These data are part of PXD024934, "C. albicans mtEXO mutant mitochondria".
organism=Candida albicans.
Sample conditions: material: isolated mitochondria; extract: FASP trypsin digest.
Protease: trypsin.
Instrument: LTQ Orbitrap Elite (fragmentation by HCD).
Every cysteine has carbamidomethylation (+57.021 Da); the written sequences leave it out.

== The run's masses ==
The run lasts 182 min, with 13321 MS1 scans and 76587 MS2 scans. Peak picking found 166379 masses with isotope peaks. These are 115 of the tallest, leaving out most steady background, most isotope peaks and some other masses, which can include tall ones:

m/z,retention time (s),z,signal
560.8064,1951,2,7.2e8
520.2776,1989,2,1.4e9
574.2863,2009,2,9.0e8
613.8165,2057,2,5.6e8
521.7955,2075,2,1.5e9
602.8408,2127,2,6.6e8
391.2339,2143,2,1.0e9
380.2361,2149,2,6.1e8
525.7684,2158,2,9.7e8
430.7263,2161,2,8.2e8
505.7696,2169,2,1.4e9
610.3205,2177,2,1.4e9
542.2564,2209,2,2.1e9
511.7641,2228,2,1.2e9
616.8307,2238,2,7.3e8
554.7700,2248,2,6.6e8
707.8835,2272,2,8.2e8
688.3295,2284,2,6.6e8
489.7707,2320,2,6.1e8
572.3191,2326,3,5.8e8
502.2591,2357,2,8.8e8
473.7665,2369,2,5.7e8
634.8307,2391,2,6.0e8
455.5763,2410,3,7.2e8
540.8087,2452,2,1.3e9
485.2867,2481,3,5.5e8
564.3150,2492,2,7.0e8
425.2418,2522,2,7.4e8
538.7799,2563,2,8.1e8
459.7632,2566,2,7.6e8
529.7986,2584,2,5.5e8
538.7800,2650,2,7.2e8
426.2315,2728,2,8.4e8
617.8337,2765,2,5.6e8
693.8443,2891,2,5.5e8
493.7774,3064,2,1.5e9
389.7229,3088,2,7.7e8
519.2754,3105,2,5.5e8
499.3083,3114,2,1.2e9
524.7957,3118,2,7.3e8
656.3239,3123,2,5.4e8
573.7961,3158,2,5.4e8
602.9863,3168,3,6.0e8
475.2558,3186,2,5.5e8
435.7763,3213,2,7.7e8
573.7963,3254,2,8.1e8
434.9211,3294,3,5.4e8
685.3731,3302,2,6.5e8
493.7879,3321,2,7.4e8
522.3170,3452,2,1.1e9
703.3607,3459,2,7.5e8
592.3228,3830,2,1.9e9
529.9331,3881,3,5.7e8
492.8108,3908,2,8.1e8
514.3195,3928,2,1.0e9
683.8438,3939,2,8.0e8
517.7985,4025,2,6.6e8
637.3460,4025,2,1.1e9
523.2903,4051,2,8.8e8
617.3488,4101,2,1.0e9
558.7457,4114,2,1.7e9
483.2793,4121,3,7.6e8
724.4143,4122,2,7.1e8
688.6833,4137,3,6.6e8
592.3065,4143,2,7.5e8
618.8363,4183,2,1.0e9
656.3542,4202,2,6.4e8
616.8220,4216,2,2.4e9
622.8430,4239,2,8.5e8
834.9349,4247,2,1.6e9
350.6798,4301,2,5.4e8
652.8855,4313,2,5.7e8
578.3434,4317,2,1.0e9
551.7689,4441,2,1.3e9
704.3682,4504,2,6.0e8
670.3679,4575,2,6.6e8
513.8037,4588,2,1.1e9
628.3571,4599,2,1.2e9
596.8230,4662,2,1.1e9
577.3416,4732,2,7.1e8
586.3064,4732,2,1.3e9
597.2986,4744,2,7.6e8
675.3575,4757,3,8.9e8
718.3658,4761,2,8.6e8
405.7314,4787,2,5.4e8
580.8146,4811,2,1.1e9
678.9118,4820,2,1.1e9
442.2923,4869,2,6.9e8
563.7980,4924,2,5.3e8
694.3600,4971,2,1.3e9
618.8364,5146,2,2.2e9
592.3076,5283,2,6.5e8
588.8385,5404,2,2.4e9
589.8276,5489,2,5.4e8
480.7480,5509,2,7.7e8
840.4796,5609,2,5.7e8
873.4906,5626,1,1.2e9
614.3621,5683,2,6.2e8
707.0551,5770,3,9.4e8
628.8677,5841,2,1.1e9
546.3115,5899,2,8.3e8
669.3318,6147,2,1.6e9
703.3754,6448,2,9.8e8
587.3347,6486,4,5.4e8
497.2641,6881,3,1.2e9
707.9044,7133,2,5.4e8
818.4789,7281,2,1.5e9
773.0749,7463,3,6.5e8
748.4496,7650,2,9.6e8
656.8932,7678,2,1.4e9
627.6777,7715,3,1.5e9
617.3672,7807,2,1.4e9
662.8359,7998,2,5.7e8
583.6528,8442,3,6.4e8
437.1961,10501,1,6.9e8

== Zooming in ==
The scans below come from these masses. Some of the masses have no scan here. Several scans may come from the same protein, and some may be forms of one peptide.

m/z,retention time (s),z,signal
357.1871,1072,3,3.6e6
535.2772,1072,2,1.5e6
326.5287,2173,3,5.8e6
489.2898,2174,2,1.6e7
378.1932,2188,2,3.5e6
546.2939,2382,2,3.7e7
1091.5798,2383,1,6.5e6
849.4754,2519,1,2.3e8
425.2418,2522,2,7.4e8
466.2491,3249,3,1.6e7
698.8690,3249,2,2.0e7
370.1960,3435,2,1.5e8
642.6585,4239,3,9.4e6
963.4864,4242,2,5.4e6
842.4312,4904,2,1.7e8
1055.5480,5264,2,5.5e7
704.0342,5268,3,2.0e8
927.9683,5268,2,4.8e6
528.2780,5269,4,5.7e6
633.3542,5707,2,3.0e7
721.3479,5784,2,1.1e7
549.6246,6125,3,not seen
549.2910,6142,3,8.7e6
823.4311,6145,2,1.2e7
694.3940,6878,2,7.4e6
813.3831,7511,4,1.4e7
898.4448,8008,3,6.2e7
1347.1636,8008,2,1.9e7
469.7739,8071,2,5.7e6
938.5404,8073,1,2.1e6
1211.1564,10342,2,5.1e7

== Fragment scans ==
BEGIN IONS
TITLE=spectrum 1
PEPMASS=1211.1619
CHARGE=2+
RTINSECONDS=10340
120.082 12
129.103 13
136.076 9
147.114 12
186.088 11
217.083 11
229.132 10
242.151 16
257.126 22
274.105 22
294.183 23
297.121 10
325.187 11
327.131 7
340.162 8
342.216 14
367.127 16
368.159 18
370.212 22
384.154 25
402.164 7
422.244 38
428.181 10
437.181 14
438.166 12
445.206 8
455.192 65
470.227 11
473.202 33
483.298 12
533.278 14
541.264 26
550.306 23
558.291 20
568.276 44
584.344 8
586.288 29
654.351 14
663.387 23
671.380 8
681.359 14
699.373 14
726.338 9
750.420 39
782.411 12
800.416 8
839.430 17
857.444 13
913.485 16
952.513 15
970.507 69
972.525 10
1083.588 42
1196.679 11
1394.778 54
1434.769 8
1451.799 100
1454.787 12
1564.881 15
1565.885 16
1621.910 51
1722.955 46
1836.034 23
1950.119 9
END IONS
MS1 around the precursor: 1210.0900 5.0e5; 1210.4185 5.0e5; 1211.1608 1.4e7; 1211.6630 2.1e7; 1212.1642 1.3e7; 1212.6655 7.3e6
Assigned peaks:
imm. F	120.082
y1-H2O	129.103
imm. Y	136.076
y1	147.114
internal-QG	186.088
b2	217.083
internal-LQ	242.151
internal-QGA	257.126
b3	274.105
y2	294.183
internal-GLGP	325.187
b4-H2O	327.131
internal-LQGA	370.212
b5-H2O	384.154
b5	402.164
y4	422.244
a6	445.206
b6-H2O	455.192
b6	473.202
y5-NH3	533.278
y5	550.306
a7	558.291
b7-H2O	568.276
b7	586.288
y6	663.387
a8	671.380
b8-H2O	681.359
b8	699.373
y7	750.420
b9-H2O	782.411
b9	800.416
b10-H2O	839.430
b10	857.444
y8	913.485
b11-H2O	952.513
y9	970.507
y10	1083.588
y11	1196.679
y13	1394.778
y14-NH3	1434.769
y15	1564.881
y15 iso1	1565.885
y16	1621.910
y17	1722.955
y18	1836.034
Best hit: SEGAGALLTGLGPTILGYSLQGAFK
Posterior probability: 99%

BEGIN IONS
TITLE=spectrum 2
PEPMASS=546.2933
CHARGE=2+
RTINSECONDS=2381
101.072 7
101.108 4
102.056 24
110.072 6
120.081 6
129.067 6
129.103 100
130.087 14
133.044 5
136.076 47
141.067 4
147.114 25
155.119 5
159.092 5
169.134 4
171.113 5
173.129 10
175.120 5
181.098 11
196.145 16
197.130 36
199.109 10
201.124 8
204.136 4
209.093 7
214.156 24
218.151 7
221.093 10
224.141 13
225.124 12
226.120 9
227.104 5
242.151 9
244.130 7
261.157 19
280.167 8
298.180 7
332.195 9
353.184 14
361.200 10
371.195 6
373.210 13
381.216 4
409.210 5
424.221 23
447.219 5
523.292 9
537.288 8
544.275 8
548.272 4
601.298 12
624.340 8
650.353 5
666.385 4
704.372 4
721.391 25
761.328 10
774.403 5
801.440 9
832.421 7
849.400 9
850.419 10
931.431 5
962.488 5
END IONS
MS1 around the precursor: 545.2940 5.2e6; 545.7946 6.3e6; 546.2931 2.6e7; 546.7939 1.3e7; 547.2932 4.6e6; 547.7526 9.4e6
Assigned peaks:
a1	101.072
imm. K	101.108
imm. E	102.056
y1-H2O	129.103
y1-NH3	130.087
imm. Y	136.076
y1	147.114
internal-PT-CO	171.113
internal-TV-CO	173.129
internal-PT-H2O	181.098
internal-PT	199.109
internal-TV	201.124
internal-EP-H2O	209.093
a2	214.156
b2-H2O	224.141
b2-NH3	225.124
internal-EP	227.104
b2	242.151
y2-NH3	244.130
y2	261.157
internal-PTV-H2O	280.167
internal-PTV	298.180
b3-H2O	353.184
y6²⁺	361.200
b3	371.195
y3	424.221
y4	523.292
precursor-H2O²⁺	537.288
y5	624.340
b6-H2O	650.353
y6	721.391
y7-H2O	832.421
Best hit: QLEPTVYNK
Posterior probability: 99%

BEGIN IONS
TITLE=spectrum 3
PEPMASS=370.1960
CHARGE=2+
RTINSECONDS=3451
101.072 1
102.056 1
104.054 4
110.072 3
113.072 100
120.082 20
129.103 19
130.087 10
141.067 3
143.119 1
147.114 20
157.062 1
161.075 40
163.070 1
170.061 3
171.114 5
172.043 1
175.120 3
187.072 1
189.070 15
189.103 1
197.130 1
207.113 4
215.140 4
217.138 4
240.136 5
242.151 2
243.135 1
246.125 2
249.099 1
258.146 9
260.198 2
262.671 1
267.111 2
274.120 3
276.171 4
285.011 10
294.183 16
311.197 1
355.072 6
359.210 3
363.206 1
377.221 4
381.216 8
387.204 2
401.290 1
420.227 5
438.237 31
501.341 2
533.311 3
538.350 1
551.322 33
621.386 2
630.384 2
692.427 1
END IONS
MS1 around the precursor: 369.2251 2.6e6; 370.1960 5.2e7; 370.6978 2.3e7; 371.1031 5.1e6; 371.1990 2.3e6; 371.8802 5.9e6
Assigned peaks:
imm. M	104.054
imm. F	120.082
y1-H2O	129.103
y1-NH3	130.087
internal-LG-CO	143.119
y1	147.114
a2	161.075
internal-LG	171.114
b2	189.070
internal-LGS-H2O	240.136
internal-LGS	258.146
y2-H2O	276.171
y2	294.183
y3-H2O	363.206
y3	381.216
y4-H2O	420.227
y4	438.237
y5-H2O	533.311
y5	551.322
Best hit: GMLGSFK
Posterior probability: 99%

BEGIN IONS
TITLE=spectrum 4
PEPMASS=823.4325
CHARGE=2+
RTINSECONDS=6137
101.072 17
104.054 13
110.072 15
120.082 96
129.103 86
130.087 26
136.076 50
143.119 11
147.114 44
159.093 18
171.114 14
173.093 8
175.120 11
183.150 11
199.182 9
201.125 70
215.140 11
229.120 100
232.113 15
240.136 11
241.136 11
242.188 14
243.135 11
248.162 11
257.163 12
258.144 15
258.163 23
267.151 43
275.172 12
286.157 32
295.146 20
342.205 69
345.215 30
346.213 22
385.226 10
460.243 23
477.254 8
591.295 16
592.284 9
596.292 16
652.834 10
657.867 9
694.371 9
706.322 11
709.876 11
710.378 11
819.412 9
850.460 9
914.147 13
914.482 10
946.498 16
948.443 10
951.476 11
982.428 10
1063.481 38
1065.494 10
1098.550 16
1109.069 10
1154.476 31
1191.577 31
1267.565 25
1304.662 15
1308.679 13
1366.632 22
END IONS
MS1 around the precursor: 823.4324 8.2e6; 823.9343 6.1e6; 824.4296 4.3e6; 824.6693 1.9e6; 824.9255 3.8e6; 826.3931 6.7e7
Assigned peaks:
imm. Q	101.072
imm. M	104.054
y1-H2O	129.103
y1-NH3	130.087
y1	147.114
a2	201.125
b2	229.120
y2-H2O	257.163
y2-NH3	258.144
y2	275.172
b3	342.205
y3	346.213
y4	477.254
y5	591.295
y10²⁺	596.292
y11²⁺	652.834
y6	706.322
y7	819.412
y8	948.443
y9	1063.481
y10	1191.577
y11	1304.662
Best hit: DILLKDELDNMAQK
Posterior probability: 99%

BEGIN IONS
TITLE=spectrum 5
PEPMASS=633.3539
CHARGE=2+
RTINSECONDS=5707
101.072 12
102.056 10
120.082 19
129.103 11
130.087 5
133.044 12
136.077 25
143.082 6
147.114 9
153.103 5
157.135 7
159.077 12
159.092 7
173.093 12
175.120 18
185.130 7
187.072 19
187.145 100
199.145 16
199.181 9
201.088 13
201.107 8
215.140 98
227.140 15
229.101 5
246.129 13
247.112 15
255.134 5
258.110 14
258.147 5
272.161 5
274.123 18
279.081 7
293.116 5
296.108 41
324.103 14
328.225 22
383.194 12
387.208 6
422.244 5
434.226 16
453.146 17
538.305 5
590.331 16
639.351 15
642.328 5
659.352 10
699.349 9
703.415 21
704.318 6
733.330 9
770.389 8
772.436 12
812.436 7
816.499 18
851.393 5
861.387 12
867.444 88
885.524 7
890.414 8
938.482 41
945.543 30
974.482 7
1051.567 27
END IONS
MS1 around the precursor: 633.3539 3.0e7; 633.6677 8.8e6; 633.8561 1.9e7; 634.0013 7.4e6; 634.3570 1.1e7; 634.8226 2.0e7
Assigned peaks:
imm. Y	136.077
internal-IA-CO	157.135
y1	175.120
internal-IA	185.130
a2	187.145
internal-PM-CO	201.107
b2	215.140
internal-PM	229.101
b3	328.225
y7²⁺	434.226
y4	538.305
y5	639.351
y6	770.389
y7	867.444
y8	938.482
y9	1051.567
Best hit: TLIAPMTSIYR
Posterior probability: 99%

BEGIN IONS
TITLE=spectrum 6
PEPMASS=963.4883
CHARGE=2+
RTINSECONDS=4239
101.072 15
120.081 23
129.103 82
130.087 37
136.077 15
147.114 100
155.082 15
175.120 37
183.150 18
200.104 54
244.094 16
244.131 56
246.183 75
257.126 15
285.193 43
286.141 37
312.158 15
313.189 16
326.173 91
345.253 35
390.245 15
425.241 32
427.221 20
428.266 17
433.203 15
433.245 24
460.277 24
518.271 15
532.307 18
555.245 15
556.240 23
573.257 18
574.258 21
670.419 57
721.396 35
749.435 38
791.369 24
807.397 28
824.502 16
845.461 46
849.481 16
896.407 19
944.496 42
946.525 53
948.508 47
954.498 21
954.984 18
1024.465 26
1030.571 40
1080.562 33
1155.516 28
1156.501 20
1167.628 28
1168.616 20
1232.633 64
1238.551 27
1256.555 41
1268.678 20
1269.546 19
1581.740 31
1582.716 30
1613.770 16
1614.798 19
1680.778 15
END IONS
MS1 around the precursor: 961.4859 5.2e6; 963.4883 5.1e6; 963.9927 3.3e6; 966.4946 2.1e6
Assigned peaks:
a2	101.072
y1-H2O	129.103
y1-NH3	130.087
y1	147.114
b3	200.104
y2	246.183
a4	285.193
b4	313.189
internal-PID	326.173
y3	345.253
internal-PIDV	425.241
internal-TPID	427.221
y4	460.277
y6	670.419
b17²⁺	791.369
y16²⁺	807.397
b10	896.407
precursor-H2O²⁺	954.498
precursor-NH3²⁺	954.984
b12	1024.465
y10	1030.571
b13	1155.516
y11	1167.628
b14-H2O	1238.551
b14	1256.555
y12	1268.678
b17	1581.740
y16	1613.770
b18	1680.778
Best hit: AGAIGCGATHGAMTPIDVVK
Posterior probability: 99%

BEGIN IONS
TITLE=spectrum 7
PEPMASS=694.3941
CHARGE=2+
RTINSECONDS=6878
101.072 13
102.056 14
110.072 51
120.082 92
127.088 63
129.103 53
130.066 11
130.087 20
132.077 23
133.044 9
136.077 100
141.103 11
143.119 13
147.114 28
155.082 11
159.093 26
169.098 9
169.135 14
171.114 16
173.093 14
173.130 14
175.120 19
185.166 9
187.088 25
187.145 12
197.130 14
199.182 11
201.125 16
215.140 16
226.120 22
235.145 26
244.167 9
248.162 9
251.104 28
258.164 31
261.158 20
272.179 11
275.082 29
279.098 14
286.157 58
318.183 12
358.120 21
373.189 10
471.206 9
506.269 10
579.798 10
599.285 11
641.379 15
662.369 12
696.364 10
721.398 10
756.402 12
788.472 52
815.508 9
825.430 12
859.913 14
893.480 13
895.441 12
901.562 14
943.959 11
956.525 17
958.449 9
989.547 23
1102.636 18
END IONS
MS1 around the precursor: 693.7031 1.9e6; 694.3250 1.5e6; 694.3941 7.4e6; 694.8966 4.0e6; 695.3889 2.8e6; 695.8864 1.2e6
Assigned peaks:
y1-H2O	129.103
y1-NH3	130.087
imm. Y	136.077
y1	147.114
imm. W	159.093
a2	258.164
y2	261.158
b2	286.157
y9	989.547
y10	1102.636
Best hit: VWLGPYNALINK
Posterior probability: 90%

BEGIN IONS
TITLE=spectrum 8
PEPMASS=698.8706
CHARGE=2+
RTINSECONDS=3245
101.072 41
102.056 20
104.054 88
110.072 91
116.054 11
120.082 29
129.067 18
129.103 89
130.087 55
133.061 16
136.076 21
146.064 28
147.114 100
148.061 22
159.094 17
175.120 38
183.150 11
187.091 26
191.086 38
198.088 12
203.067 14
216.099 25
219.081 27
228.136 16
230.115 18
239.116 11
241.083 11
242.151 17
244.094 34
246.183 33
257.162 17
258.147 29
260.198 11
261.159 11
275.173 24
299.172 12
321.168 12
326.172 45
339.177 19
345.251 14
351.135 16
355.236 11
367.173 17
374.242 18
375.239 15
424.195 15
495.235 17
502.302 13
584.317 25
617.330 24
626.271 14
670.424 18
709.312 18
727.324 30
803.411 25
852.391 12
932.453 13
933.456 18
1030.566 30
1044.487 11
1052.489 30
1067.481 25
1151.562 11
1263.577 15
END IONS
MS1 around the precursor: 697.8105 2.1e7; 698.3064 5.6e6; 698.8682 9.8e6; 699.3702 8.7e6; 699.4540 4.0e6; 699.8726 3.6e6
Relative to scan 6, this peptide measures about 529.24 Da lighter. Shared peaks include that scan's y1, y2, y3, y6 and y10. Shifted by that mass: scan 6's b10 to 367.173 (b4 here), b12 to 495.235 (b6 here), b13 to 626.271 (b7 here), b14 to 727.324 (b8 here), b17 to 1052.489 (b11 here).
Assigned peaks:
a2	101.072
imm. M	104.054
imm. H	110.072
b2	129.067
y1-H2O	129.103
y1-NH3	130.087
y1	147.114
b3	230.115
internal-TH	239.116
y2	246.183
internal-PID	326.172
a4	339.177
y3	345.251
b4	367.173
b5	424.195
b6	495.235
y11²⁺	584.317
b7	626.271
y6	670.424
b8-H2O	709.312
b8	727.324
y10	1030.566
b11	1052.489
b12	1151.562
Best hit: GATHGAMTPIDVVK
Posterior probability: 99%

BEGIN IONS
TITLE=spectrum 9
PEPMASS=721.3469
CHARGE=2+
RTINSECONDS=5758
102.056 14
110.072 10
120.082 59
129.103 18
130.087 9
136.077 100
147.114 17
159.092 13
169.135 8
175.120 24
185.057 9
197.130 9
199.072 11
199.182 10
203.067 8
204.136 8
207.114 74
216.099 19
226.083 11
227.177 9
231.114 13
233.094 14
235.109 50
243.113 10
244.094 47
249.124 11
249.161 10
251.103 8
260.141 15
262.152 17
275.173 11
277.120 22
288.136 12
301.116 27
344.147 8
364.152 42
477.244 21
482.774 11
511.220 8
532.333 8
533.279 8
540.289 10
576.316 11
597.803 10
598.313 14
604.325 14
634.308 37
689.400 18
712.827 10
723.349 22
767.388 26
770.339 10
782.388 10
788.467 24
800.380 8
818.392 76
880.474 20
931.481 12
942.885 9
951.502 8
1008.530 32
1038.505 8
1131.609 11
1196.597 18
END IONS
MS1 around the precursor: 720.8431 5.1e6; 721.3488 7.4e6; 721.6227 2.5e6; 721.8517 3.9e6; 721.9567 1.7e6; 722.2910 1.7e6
Assigned peaks:
imm. E	102.056
imm. F	120.082
y1-H2O	129.103
y1-NH3	130.087
y1	147.114
a2	207.114
b2	235.109
b3	364.152
b4	511.220
y6	634.308
y8-H2O	800.380
y8	818.392
y9	931.481
Best hit: SFEFLPSPTSDSK
Posterior probability: 99%

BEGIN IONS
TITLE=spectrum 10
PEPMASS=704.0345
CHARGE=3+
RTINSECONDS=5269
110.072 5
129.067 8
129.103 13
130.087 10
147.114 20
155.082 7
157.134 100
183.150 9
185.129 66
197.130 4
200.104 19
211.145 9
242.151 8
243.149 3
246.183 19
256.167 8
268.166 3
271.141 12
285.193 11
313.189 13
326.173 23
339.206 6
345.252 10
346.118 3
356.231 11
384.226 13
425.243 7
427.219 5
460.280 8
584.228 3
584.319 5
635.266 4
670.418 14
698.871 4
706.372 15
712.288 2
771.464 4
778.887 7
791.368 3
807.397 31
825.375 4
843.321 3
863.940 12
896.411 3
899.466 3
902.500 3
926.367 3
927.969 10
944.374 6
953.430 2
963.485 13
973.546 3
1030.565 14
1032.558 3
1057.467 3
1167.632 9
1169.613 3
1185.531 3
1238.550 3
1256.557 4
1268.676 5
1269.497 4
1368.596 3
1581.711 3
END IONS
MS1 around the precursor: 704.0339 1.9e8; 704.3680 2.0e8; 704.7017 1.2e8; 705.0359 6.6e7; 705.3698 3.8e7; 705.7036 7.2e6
Relative to scan 6, the neutral mass is about 184.12 Da heavier. Recurring here: that scan's y2, y3, y4, y6, y10, y11, y12 and y16²⁺. Shifted by that mass: scan 6's b3 to 384.226 (b5 here).
Assigned peaks:
imm. H	110.072
internal-AG	129.067
y1-H2O	129.103
y1-NH3	130.087
y1	147.114
a2	157.134
internal-PI-CO	183.150
b2	185.129
internal-AGA	200.104
internal-PI	211.145
internal-LAG	242.151
y2	246.183
b3	256.167
a4	285.193
b4	313.189
internal-PID	326.173
y3	345.252
internal-GCGA	346.118
a5	356.231
b5	384.226
internal-PIDV	425.243
internal-TPID	427.219
y4	460.280
y11²⁺	584.319
y6	670.418
y14²⁺	698.871
y7	771.464
y15²⁺	778.887
y16²⁺	807.397
y17²⁺	863.940
y18²⁺	899.466
y8	902.500
y19²⁺	927.969
y20²⁺	963.485
y9	973.546
y10	1030.565
y11	1167.632
y12	1268.676
Best hit: ALAGAIGCGATHGAMTPIDVVK
Posterior probability: 99%

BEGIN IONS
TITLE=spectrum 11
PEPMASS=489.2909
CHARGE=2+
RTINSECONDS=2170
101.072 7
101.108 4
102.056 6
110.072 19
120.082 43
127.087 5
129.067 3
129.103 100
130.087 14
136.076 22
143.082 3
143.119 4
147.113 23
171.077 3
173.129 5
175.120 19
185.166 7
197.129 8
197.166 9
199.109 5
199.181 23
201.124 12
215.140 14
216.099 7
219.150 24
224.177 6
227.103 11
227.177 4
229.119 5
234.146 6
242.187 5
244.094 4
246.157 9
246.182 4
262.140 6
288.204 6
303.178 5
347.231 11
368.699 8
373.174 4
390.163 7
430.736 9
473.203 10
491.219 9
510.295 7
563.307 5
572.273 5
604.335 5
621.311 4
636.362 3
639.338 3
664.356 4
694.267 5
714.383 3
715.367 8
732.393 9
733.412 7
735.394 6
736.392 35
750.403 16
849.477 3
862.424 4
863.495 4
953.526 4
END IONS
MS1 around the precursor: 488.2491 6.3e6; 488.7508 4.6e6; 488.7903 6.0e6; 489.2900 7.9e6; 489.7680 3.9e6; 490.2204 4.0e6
Assigned peaks:
a1	101.108
imm. E	102.056
y1-H2O	129.103
y1-NH3	130.087
imm. Y	136.076
y1	147.113
b2-H2O	224.177
b2	242.187
y2	246.182
y3	347.231
y6²⁺	368.699
internal-PEYT	491.219
y4	510.295
y5	639.338
b6-H2O	714.383
b6-NH3	715.367
b6	732.393
y6	736.392
y7	849.477
Best hit: KLPEYTVK
Posterior probability: 99%

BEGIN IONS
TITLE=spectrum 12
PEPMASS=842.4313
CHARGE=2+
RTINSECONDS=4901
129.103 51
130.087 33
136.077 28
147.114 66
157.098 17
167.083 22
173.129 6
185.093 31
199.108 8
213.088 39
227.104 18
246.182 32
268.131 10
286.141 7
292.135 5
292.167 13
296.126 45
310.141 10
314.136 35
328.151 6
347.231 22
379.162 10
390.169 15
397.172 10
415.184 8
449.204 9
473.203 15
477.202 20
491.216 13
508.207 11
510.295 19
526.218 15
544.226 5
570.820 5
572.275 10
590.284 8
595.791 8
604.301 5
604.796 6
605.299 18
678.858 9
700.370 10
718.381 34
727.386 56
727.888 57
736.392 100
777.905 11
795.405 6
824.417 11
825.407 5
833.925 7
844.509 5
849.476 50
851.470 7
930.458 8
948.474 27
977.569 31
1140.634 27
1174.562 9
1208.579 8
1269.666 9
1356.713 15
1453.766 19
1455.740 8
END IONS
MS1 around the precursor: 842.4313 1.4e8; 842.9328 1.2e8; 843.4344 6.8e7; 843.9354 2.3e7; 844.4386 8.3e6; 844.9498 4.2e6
Relative to scan 11, this peptide measures about 706.28 Da heavier. Recurring here: that scan's y1, y2, y3, y4, y6 and y7. Shifted by that mass: that scan's b2 to 948.474 (b8 here).
Assigned peaks:
y1-H2O	129.103
y1-NH3	130.087
imm. Y	136.077
y1	147.114
internal-PS-CO	157.098
internal-PS-H2O	167.083
internal-PS	185.093
internal-TP	199.108
b2-H2O	213.088
internal-PE	227.104
y2	246.182
internal-TPS-H2O	268.131
internal-TPS	286.141
internal-YK	292.167
internal-PSE-H2O	296.126
b3-H2O	310.141
internal-PSE	314.136
b3	328.151
y3	347.231
internal-PEY	390.169
b4-H2O	397.172
b4	415.184
internal-PSEY	477.202
internal-PEYT	491.216
y4	510.295
b5-H2O	526.218
b5	544.226
y9²⁺	570.820
internal-PEYTV	590.284
internal-PSEYK	605.299
y11²⁺	678.858
y6-H2O	718.381
y12²⁺	727.386
y12²⁺ iso1	727.888
y6	736.392
y13²⁺	777.905
precursor-NH3²⁺	833.925
y7	849.476
b8-H2O	930.458
b8	948.474
y8	977.569
y9	1140.634
b10	1174.562
y10	1269.666
y11	1356.713
y12	1453.766
Best hit: [Acetyl]-STPSEYKLPEYTVK
Posterior probability: 99%

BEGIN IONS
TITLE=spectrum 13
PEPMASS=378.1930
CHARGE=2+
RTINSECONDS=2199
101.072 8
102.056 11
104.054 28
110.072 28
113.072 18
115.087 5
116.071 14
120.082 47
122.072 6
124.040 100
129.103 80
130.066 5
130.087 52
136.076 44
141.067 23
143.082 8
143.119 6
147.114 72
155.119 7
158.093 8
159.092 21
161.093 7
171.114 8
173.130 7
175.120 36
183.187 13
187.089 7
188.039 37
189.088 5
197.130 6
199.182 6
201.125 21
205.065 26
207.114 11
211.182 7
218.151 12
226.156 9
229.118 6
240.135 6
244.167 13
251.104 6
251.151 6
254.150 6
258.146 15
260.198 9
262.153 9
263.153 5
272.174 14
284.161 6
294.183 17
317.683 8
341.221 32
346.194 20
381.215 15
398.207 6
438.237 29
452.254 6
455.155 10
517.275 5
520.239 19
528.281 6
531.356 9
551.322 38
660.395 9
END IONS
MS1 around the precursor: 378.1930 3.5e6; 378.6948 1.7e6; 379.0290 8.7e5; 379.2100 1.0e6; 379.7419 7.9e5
Relative to scan 3, the neutral mass is about 15.99 Da heavier. Recurring here: scan 3's y1, y2, y3, y4 and y5. Shifted by that mass: that scan's b2 to 205.065.
Assigned peaks:
imm. M	104.054
imm. F	120.082
y1-H2O	129.103
y1-NH3	130.087
b2-CH4SO	141.067
y1	147.114
b2	205.065
internal-LGS-H2O	240.135
b3-CH4SO	254.150
internal-LGS	258.146
y2	294.183
precursor-CH4SO²⁺	346.194
y3	381.215
b5-CH4SO	398.207
y4	438.237
y5	551.322
Best hit: GM[Oxidation]LGSFK
Posterior probability: 99%

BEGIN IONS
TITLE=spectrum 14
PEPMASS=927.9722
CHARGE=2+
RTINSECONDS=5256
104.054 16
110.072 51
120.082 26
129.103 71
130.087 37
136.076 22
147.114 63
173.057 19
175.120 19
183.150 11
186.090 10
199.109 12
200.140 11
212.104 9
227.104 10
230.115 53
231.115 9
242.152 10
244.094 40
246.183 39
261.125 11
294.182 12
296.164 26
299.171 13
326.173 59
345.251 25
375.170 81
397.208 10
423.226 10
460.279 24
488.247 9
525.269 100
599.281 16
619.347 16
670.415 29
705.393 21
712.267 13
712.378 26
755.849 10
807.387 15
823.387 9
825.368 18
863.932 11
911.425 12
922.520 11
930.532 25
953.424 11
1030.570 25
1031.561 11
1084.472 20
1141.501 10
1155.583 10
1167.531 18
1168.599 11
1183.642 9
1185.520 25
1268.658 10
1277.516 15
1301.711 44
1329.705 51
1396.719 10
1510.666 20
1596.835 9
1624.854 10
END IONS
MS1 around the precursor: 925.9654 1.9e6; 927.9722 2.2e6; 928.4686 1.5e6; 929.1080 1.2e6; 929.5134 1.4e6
Relative to scan 6, the neutral mass is about 71.03 Da lighter. The peaks in common include that scan's y1, y2, y3, y4, y6, y10, y12 and y16²⁺. Moved by the same mass: scan 6's b4 to 242.152 (b3 here), b10 to 825.368 (b9 here), b12 to 953.424 (b11 here), b13 to 1084.472 (b12 here), b14 to 1185.520 (b13 here).
Assigned peaks:
imm. M	104.054
imm. H	110.072
y1-H2O	129.103
y1-NH3	130.087
y1	147.114
internal-GAT-H2O	212.104
internal-GAT	230.115
b3	242.152
y2	246.183
b4	299.171
internal-PID	326.173
y3	345.251
y4	460.279
y6	670.415
b16²⁺	755.849
y16²⁺	807.387
b9	825.368
y17²⁺	863.932
b11	953.424
y10	1030.570
b12	1084.472
b13	1185.520
y12	1268.658
y14	1396.719
b16	1510.666
Best hit: GAIGCGATHGAMTPIDVVK
Posterior probability: 99%

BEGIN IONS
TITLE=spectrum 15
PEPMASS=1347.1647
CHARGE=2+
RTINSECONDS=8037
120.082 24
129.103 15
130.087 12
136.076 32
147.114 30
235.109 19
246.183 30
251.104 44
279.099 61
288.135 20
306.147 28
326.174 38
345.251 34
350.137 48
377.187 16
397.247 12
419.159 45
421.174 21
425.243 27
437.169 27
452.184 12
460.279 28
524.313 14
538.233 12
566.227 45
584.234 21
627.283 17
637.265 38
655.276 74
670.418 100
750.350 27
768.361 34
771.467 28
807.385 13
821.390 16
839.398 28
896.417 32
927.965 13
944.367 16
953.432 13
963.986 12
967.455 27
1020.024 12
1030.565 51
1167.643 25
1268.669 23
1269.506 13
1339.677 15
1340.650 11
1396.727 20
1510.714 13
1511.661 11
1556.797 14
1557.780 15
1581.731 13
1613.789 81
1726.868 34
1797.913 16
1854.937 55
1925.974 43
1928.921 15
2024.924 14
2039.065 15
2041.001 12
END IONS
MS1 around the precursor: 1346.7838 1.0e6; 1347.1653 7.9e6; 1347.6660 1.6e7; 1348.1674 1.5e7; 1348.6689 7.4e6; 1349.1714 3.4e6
Relative to scan 10, this peptide measures about 583.23 Da heavier. Shared peaks include scan 10's y2, y3, y4, y6, y7, y10, y12 and y19²⁺. Moved by the same mass: scan 10's b2 to 768.361 (b7 here), b3 to 839.398 (b8 here), b4 to 896.417 (b9 here), b5 to 967.455 (b10 here).
Assigned peaks:
imm. F	120.082
y1-H2O	129.103
y1-NH3	130.087
imm. Y	136.076
y1	147.114
internal-YA	235.109
y2	246.183
a2	251.104
b2	279.099
internal-ASF-H2O	288.135
internal-ASF	306.147
internal-PID	326.174
y3	345.251
b3	350.137
internal-ASFA	377.187
b4-H2O	419.159
internal-PIDV	425.243
b4	437.169
y4	460.279
internal-PIDVV	524.313
b5-H2O	566.227
b5	584.234
a6	627.283
b6-H2O	637.265
b6	655.276
y6	670.418
b7-H2O	750.350
b7	768.361
y7	771.467
b8-H2O	821.390
b8	839.398
b9	896.417
y19²⁺	927.965
b10	967.455
y21²⁺	1020.024
y10	1030.565
y12	1268.669
y14	1396.727
y16	1613.789
y17	1726.868
y18	1797.913
y19	1854.937
y20	1925.974
y21	2039.065
Best hit: DYASFALAGAIGCGATHGAMTPIDVVK
Posterior probability: 99%

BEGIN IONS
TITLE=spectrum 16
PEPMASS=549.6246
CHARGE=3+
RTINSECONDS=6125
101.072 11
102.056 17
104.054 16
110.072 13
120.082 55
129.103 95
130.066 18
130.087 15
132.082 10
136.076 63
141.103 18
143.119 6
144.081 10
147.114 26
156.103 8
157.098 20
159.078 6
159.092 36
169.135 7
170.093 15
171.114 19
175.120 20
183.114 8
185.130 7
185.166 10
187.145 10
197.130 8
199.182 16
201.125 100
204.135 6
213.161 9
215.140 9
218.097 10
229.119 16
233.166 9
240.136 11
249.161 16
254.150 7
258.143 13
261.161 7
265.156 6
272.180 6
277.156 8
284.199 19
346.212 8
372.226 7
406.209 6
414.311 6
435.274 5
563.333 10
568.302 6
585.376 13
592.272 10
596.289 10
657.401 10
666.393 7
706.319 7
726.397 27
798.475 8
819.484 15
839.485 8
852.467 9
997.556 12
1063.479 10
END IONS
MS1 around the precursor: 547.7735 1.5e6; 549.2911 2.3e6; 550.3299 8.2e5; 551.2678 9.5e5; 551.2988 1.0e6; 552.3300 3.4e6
Assigned peaks:
imm. Q	101.072
imm. E	102.056
imm. M	104.054
y1-H2O	129.103
y1-NH3	130.087
y1	147.114
a2	201.125
b2	229.119
y2-NH3	258.143
y3	346.212
y10²⁺	596.289
y6	706.319
y9	1063.479
Best hit: DILLKDELDNMAQK picked at isotope +1
Posterior probability: 90%

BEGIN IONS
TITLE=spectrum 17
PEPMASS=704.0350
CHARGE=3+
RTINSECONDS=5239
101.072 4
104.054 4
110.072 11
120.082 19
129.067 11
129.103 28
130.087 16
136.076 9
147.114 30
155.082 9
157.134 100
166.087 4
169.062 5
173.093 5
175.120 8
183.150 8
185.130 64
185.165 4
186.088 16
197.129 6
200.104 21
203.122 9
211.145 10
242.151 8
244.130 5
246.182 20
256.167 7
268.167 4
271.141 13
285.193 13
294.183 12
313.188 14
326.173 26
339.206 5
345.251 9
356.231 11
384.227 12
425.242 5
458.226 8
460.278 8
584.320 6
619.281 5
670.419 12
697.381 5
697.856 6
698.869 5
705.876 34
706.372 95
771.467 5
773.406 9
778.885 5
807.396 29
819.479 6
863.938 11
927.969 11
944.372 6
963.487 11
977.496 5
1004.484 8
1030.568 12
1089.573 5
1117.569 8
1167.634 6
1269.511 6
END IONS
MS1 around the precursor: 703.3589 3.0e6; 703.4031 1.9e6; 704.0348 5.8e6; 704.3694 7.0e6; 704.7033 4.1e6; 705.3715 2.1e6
The same precursor as scan 10. Shared peaks include scan 10's y11, y11²⁺, y14²⁺, y15²⁺, y16²⁺, y17²⁺, y19²⁺ and y20²⁺.
Assigned peaks:
internal-AG-CO	101.072
imm. M	104.054
imm. H	110.072
internal-AG	129.067
y1-H2O	129.103
y1-NH3	130.087
y1	147.114
internal-AT-H2O	155.082
a2	157.134
internal-AT	173.093
internal-PI-CO	183.150
b2	185.130
internal-AGA	200.104
internal-PI	211.145
internal-LAG	242.151
y2	246.182
b3	256.167
a4	285.193
b4	313.188
internal-PID	326.173
y3	345.251
a5	356.231
b5	384.227
internal-PIDV	425.242
y4	460.278
y11²⁺	584.320
y6	670.419
y14²⁺	698.869
y7	771.467
y15²⁺	778.885
y16²⁺	807.396
y17²⁺	863.938
y19²⁺	927.969
y20²⁺	963.487
y10	1030.568
y11	1167.634
Best hit: ALAGAIGCGATHGAMTPIDVVK
Posterior probability: 99%

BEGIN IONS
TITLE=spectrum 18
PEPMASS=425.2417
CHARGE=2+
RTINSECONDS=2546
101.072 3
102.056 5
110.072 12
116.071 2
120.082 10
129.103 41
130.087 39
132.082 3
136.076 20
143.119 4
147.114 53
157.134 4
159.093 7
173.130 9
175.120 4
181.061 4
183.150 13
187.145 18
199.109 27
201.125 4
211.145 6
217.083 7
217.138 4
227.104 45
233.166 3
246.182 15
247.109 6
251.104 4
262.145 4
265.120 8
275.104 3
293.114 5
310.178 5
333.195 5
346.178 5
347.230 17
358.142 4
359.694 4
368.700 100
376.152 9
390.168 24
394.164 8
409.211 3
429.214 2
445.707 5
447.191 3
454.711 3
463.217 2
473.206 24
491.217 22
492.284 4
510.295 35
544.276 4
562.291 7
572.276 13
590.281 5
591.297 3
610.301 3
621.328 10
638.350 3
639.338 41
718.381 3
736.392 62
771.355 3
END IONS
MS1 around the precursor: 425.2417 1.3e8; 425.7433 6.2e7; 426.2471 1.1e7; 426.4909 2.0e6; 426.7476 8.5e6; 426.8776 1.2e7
Relative to scan 11, this peptide measures about 128.10 Da lighter. Shared peaks include that scan's y1, y2, y3, y4, y5, y6 and y6²⁺.
Assigned peaks:
imm. E	102.056
y1-H2O	129.103
y1-NH3	130.087
imm. Y	136.076
y1	147.114
internal-TV-CO	173.130
a2	183.150
internal-PE-CO	199.109
internal-TV	201.125
b2	211.145
internal-PE	227.104
y2	246.182
internal-YT-H2O	247.109
internal-YT	265.120
internal-EY-H2O	275.104
internal-EY	293.114
y3	347.230
y6-H2O²⁺	359.694
y6²⁺	368.700
internal-EYT-H2O	376.152
internal-PEY	390.168
internal-EYT	394.164
internal-PEYT	491.217
y4-H2O	492.284
y4	510.295
internal-PEYTV	590.281
y5-H2O	621.328
y5	639.338
y6-H2O	718.381
y6	736.392
Best hit: LPEYTVK
Posterior probability: 99%

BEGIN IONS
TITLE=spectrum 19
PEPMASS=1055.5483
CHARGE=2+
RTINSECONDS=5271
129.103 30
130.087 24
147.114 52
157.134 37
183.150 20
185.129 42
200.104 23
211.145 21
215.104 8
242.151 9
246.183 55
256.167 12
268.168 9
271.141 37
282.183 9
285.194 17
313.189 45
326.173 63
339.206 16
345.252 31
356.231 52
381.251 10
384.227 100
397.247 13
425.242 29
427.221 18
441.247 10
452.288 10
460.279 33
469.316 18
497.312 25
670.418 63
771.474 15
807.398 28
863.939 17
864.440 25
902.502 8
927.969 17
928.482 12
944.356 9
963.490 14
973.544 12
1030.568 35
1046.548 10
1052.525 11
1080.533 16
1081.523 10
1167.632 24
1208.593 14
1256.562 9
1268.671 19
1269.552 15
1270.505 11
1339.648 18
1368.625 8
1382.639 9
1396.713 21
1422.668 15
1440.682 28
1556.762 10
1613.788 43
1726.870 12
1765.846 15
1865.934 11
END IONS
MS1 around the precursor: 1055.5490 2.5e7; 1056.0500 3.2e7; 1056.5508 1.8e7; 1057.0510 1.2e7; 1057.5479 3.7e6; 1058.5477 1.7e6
The same neutral mass as scan 10, at another charge and at about the same time. Recurring here: scan 10's y9, y10, y11, y12, y16²⁺, y17²⁺, y19²⁺ and y20²⁺.
Assigned peaks:
y1-H2O	129.103
y1-NH3	130.087
y1	147.114
a2	157.134
internal-PI-CO	183.150
b2	185.129
internal-AGA	200.104
internal-PI	211.145
internal-DV	215.104
internal-LAG	242.151
y2	246.183
b3	256.167
a4	285.194
b4	313.189
internal-PID	326.173
y3	345.252
a5	356.231
b5	384.227
internal-PIDV	425.242
internal-TPID	427.221
y4	460.279
a6	469.316
b6	497.312
y6	670.418
y7	771.474
y16²⁺	807.398
y17²⁺	863.939
y17²⁺ iso1	864.440
y8	902.502
y19²⁺	927.969
y20²⁺	963.490
y9	973.544
y10	1030.568
precursor-H2O²⁺	1046.548
b12	1080.533
y11	1167.632
b14	1208.593
y12	1268.671
b16-H2O	1422.668
b16	1440.682
y15	1556.762
y16	1613.788
y17	1726.870
b19	1765.846
Best hit: ALAGAIGCGATHGAMTPIDVVK
Posterior probability: 99%

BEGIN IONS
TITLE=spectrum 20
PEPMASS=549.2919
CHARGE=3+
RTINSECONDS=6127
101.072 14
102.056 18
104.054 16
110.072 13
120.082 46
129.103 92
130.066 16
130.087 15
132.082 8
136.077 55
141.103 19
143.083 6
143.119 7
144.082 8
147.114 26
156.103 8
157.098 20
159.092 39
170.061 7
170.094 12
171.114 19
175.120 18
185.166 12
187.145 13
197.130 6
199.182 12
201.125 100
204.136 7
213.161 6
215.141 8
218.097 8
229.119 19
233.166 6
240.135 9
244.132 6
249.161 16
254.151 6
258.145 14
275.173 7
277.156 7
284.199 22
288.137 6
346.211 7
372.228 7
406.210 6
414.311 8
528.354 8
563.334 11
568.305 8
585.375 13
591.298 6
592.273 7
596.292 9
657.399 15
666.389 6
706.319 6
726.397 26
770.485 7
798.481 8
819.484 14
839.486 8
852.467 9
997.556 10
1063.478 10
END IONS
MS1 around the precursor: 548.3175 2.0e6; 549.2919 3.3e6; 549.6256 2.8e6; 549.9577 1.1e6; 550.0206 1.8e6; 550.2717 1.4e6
The same neutral mass as scan 4, in a different charge state and at about the same time. Shared peaks include that scan's b2, y1, y2, y3, y5, y6, y9 and y10²⁺.
Assigned peaks:
imm. Q	101.072
imm. E	102.056
imm. M	104.054
y1-H2O	129.103
y1-NH3	130.087
y1	147.114
a2	201.125
b2	229.119
y2-NH3	258.145
y2	275.173
y3	346.211
y5	591.298
y10²⁺	596.292
y6	706.319
y9	1063.478
Best hit: DILLKDELDNMAQK
Posterior probability: 99%
Likely co-fragmented peptide: VGTLYQFLR [z=2] - b2 157.098, y1 175.120, y4 563.334, y5 726.397, y6 839.486, y8 997.556

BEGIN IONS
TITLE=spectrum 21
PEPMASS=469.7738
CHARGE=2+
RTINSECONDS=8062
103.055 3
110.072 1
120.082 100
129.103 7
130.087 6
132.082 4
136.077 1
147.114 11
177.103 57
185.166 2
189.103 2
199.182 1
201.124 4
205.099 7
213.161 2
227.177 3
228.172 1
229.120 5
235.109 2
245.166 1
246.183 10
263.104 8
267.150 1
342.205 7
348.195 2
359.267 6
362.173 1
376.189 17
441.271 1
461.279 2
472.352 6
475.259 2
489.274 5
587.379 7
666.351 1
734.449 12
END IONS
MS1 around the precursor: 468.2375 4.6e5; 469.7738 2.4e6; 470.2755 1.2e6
Assigned peaks:
imm. F	120.082
y1-H2O	129.103
y1-NH3	130.087
y1	147.114
a2	177.103
internal-LV-CO	185.166
internal-IL-CO	199.182
internal-DI-CO	201.124
b2	205.099
internal-LV	213.161
internal-IL	227.177
y2-H2O	228.172
internal-DI	229.120
internal-FD-CO	235.109
y2	246.183
internal-FD	263.104
internal-DIL	342.205
y3	359.267
internal-FDI	376.189
internal-DILV	441.271
y4	472.352
internal-FDIL	489.274
y5	587.379
y6	734.449
Best hit: GFFDILVK
Posterior probability: 99%

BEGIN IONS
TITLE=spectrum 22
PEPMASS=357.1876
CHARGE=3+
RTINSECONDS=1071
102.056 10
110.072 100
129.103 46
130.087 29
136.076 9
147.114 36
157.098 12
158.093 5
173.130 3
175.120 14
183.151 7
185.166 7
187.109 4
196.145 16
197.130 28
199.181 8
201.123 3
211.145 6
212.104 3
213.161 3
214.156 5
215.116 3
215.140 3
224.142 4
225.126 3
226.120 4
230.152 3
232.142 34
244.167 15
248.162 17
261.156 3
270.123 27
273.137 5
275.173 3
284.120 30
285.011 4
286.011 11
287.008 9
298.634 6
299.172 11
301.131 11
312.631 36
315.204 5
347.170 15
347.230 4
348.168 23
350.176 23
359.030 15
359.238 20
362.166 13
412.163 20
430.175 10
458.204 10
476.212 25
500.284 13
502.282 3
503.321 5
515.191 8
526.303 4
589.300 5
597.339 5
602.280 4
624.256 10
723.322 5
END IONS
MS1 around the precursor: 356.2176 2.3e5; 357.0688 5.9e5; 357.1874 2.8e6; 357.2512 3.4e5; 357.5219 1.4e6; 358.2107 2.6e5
Assigned peaks:
imm. E	102.056
imm. H	110.072
y1-H2O	129.103
y1-NH3	130.087
imm. Y	136.076
y1	147.114
internal-GV	157.098
internal-VT-CO	173.130
internal-VT	201.123
y4-NH3²⁺	215.140
y2-H2O	230.152
y2	248.162
a2	273.137
b4²⁺	284.120
b2	301.131
b5²⁺	312.631
y3	347.230
b6²⁺	362.166
b3-H2O	412.163
b3	430.175
y5	503.321
b5	624.256
b6	723.322
Best hit: HYEHGVVTK
Posterior probability: 99%

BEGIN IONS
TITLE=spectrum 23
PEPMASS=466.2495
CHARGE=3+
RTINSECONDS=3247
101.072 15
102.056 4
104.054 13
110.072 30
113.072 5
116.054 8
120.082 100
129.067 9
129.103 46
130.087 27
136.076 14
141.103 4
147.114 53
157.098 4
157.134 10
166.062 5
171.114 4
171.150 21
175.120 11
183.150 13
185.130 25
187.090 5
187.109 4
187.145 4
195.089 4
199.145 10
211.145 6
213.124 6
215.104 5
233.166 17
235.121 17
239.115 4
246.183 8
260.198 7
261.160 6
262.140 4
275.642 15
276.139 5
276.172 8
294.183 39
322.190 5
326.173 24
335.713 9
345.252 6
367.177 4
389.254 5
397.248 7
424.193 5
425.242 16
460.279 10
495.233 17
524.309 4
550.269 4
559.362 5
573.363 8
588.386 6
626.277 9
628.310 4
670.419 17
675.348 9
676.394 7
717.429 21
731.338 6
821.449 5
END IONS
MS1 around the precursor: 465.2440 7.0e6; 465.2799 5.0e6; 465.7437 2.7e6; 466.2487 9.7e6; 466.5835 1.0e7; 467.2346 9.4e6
The same neutral mass as scan 8, at another charge and at about the same time. Recurring here: that scan's b4, b5, b6, b7, y1, y2, y3 and y6.
Assigned peaks:
a2	101.072
imm. M	104.054
imm. H	110.072
b2	129.067
y1-H2O	129.103
y1-NH3	130.087
y1	147.114
b6-H2O²⁺	239.115
y2	246.183
internal-PID	326.173
y6²⁺	335.713
y3	345.252
b4	367.177
b5	424.193
internal-PIDV	425.242
y4	460.279
b6	495.233
internal-PIDVV	524.309
y5	573.363
b7	626.277
y6	670.419
Best hit: GATHGAMTPIDVVK
Posterior probability: 99%

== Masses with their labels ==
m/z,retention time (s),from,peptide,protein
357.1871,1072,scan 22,HYEHGVVTK,NADH-cytochrome b5 reductase (A0A1D8PTX6)
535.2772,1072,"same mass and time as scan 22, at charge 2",HYEHGVVTK,NADH-cytochrome b5 reductase (A0A1D8PTX6)
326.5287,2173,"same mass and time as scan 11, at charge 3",KLPEYTVK,MIR1
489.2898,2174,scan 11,KLPEYTVK,MIR1
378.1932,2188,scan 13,GM[Oxidation]LGSFK,MIR1
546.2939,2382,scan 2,QLEPTVYNK,MIR1
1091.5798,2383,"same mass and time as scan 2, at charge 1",QLEPTVYNK,MIR1
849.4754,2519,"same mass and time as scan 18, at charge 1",LPEYTVK,MIR1
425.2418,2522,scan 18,LPEYTVK,MIR1
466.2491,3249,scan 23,GATHGAMTPIDVVK,MIR1
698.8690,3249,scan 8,GATHGAMTPIDVVK,MIR1
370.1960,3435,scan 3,GMLGSFK,MIR1
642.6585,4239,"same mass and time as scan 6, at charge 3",AGAIGCGATHGAMTPIDVVK,MIR1
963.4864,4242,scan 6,AGAIGCGATHGAMTPIDVVK,MIR1
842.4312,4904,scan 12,[Acetyl]-STPSEYKLPEYTVK,MIR1
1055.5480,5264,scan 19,ALAGAIGCGATHGAMTPIDVVK,MIR1
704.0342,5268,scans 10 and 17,ALAGAIGCGATHGAMTPIDVVK,MIR1
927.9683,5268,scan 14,GAIGCGATHGAMTPIDVVK,MIR1
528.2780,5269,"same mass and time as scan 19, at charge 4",ALAGAIGCGATHGAMTPIDVVK,MIR1
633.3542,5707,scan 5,TLIAPMTSIYR,NADH-cytochrome b5 reductase (A0A1D8PTX6)
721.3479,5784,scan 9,SFEFLPSPTSDSK,NADH-cytochrome b5 reductase (A0A1D8PTX6)
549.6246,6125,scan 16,DILLKDELDNMAQK picked at isotope +1,NADH-cytochrome b5 reductase (A0A1D8PTX6)
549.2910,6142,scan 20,DILLKDELDNMAQK,NADH-cytochrome b5 reductase (A0A1D8PTX6)
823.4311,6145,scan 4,DILLKDELDNMAQK,NADH-cytochrome b5 reductase (A0A1D8PTX6)
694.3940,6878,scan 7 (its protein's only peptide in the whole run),VWLGPYNALINK,Tyrosine-protein phosphatase domain-containing protein (Q5APE1) (rests on one peptide)
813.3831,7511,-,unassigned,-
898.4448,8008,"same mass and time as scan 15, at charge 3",DYASFALAGAIGCGATHGAMTPIDVVK,MIR1
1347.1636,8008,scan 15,DYASFALAGAIGCGATHGAMTPIDVVK,MIR1
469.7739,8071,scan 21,GFFDILVK,NADH-cytochrome b5 reductase (A0A1D8PTX6)
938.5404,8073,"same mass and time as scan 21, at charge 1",GFFDILVK,NADH-cytochrome b5 reductase (A0A1D8PTX6)
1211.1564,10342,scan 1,SEGAGALLTGLGPTILGYSLQGAFK,MIR1

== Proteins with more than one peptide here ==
- Scans 1, 2, 3, 6, 8, 10, 11, 12, 13, 14, 15, 17, 18, 19 and 23: 11 peptides of Mitochondrial thiamine pyrophosphate carrier 1 (MIR1, Q5AP79). These scans cover residues 2-42, 46-61 and 66-90 of its 307 residues.
- Scans 4, 5, 9, 16, 20, 21 and 22: 5 peptides of NADH-cytochrome b5 reductase (CAALFM_CR09110CA, A0A1D8PTX6). These scans cover residues 73-83, 126-142, 212-225 and 243-255 of its 285 residues.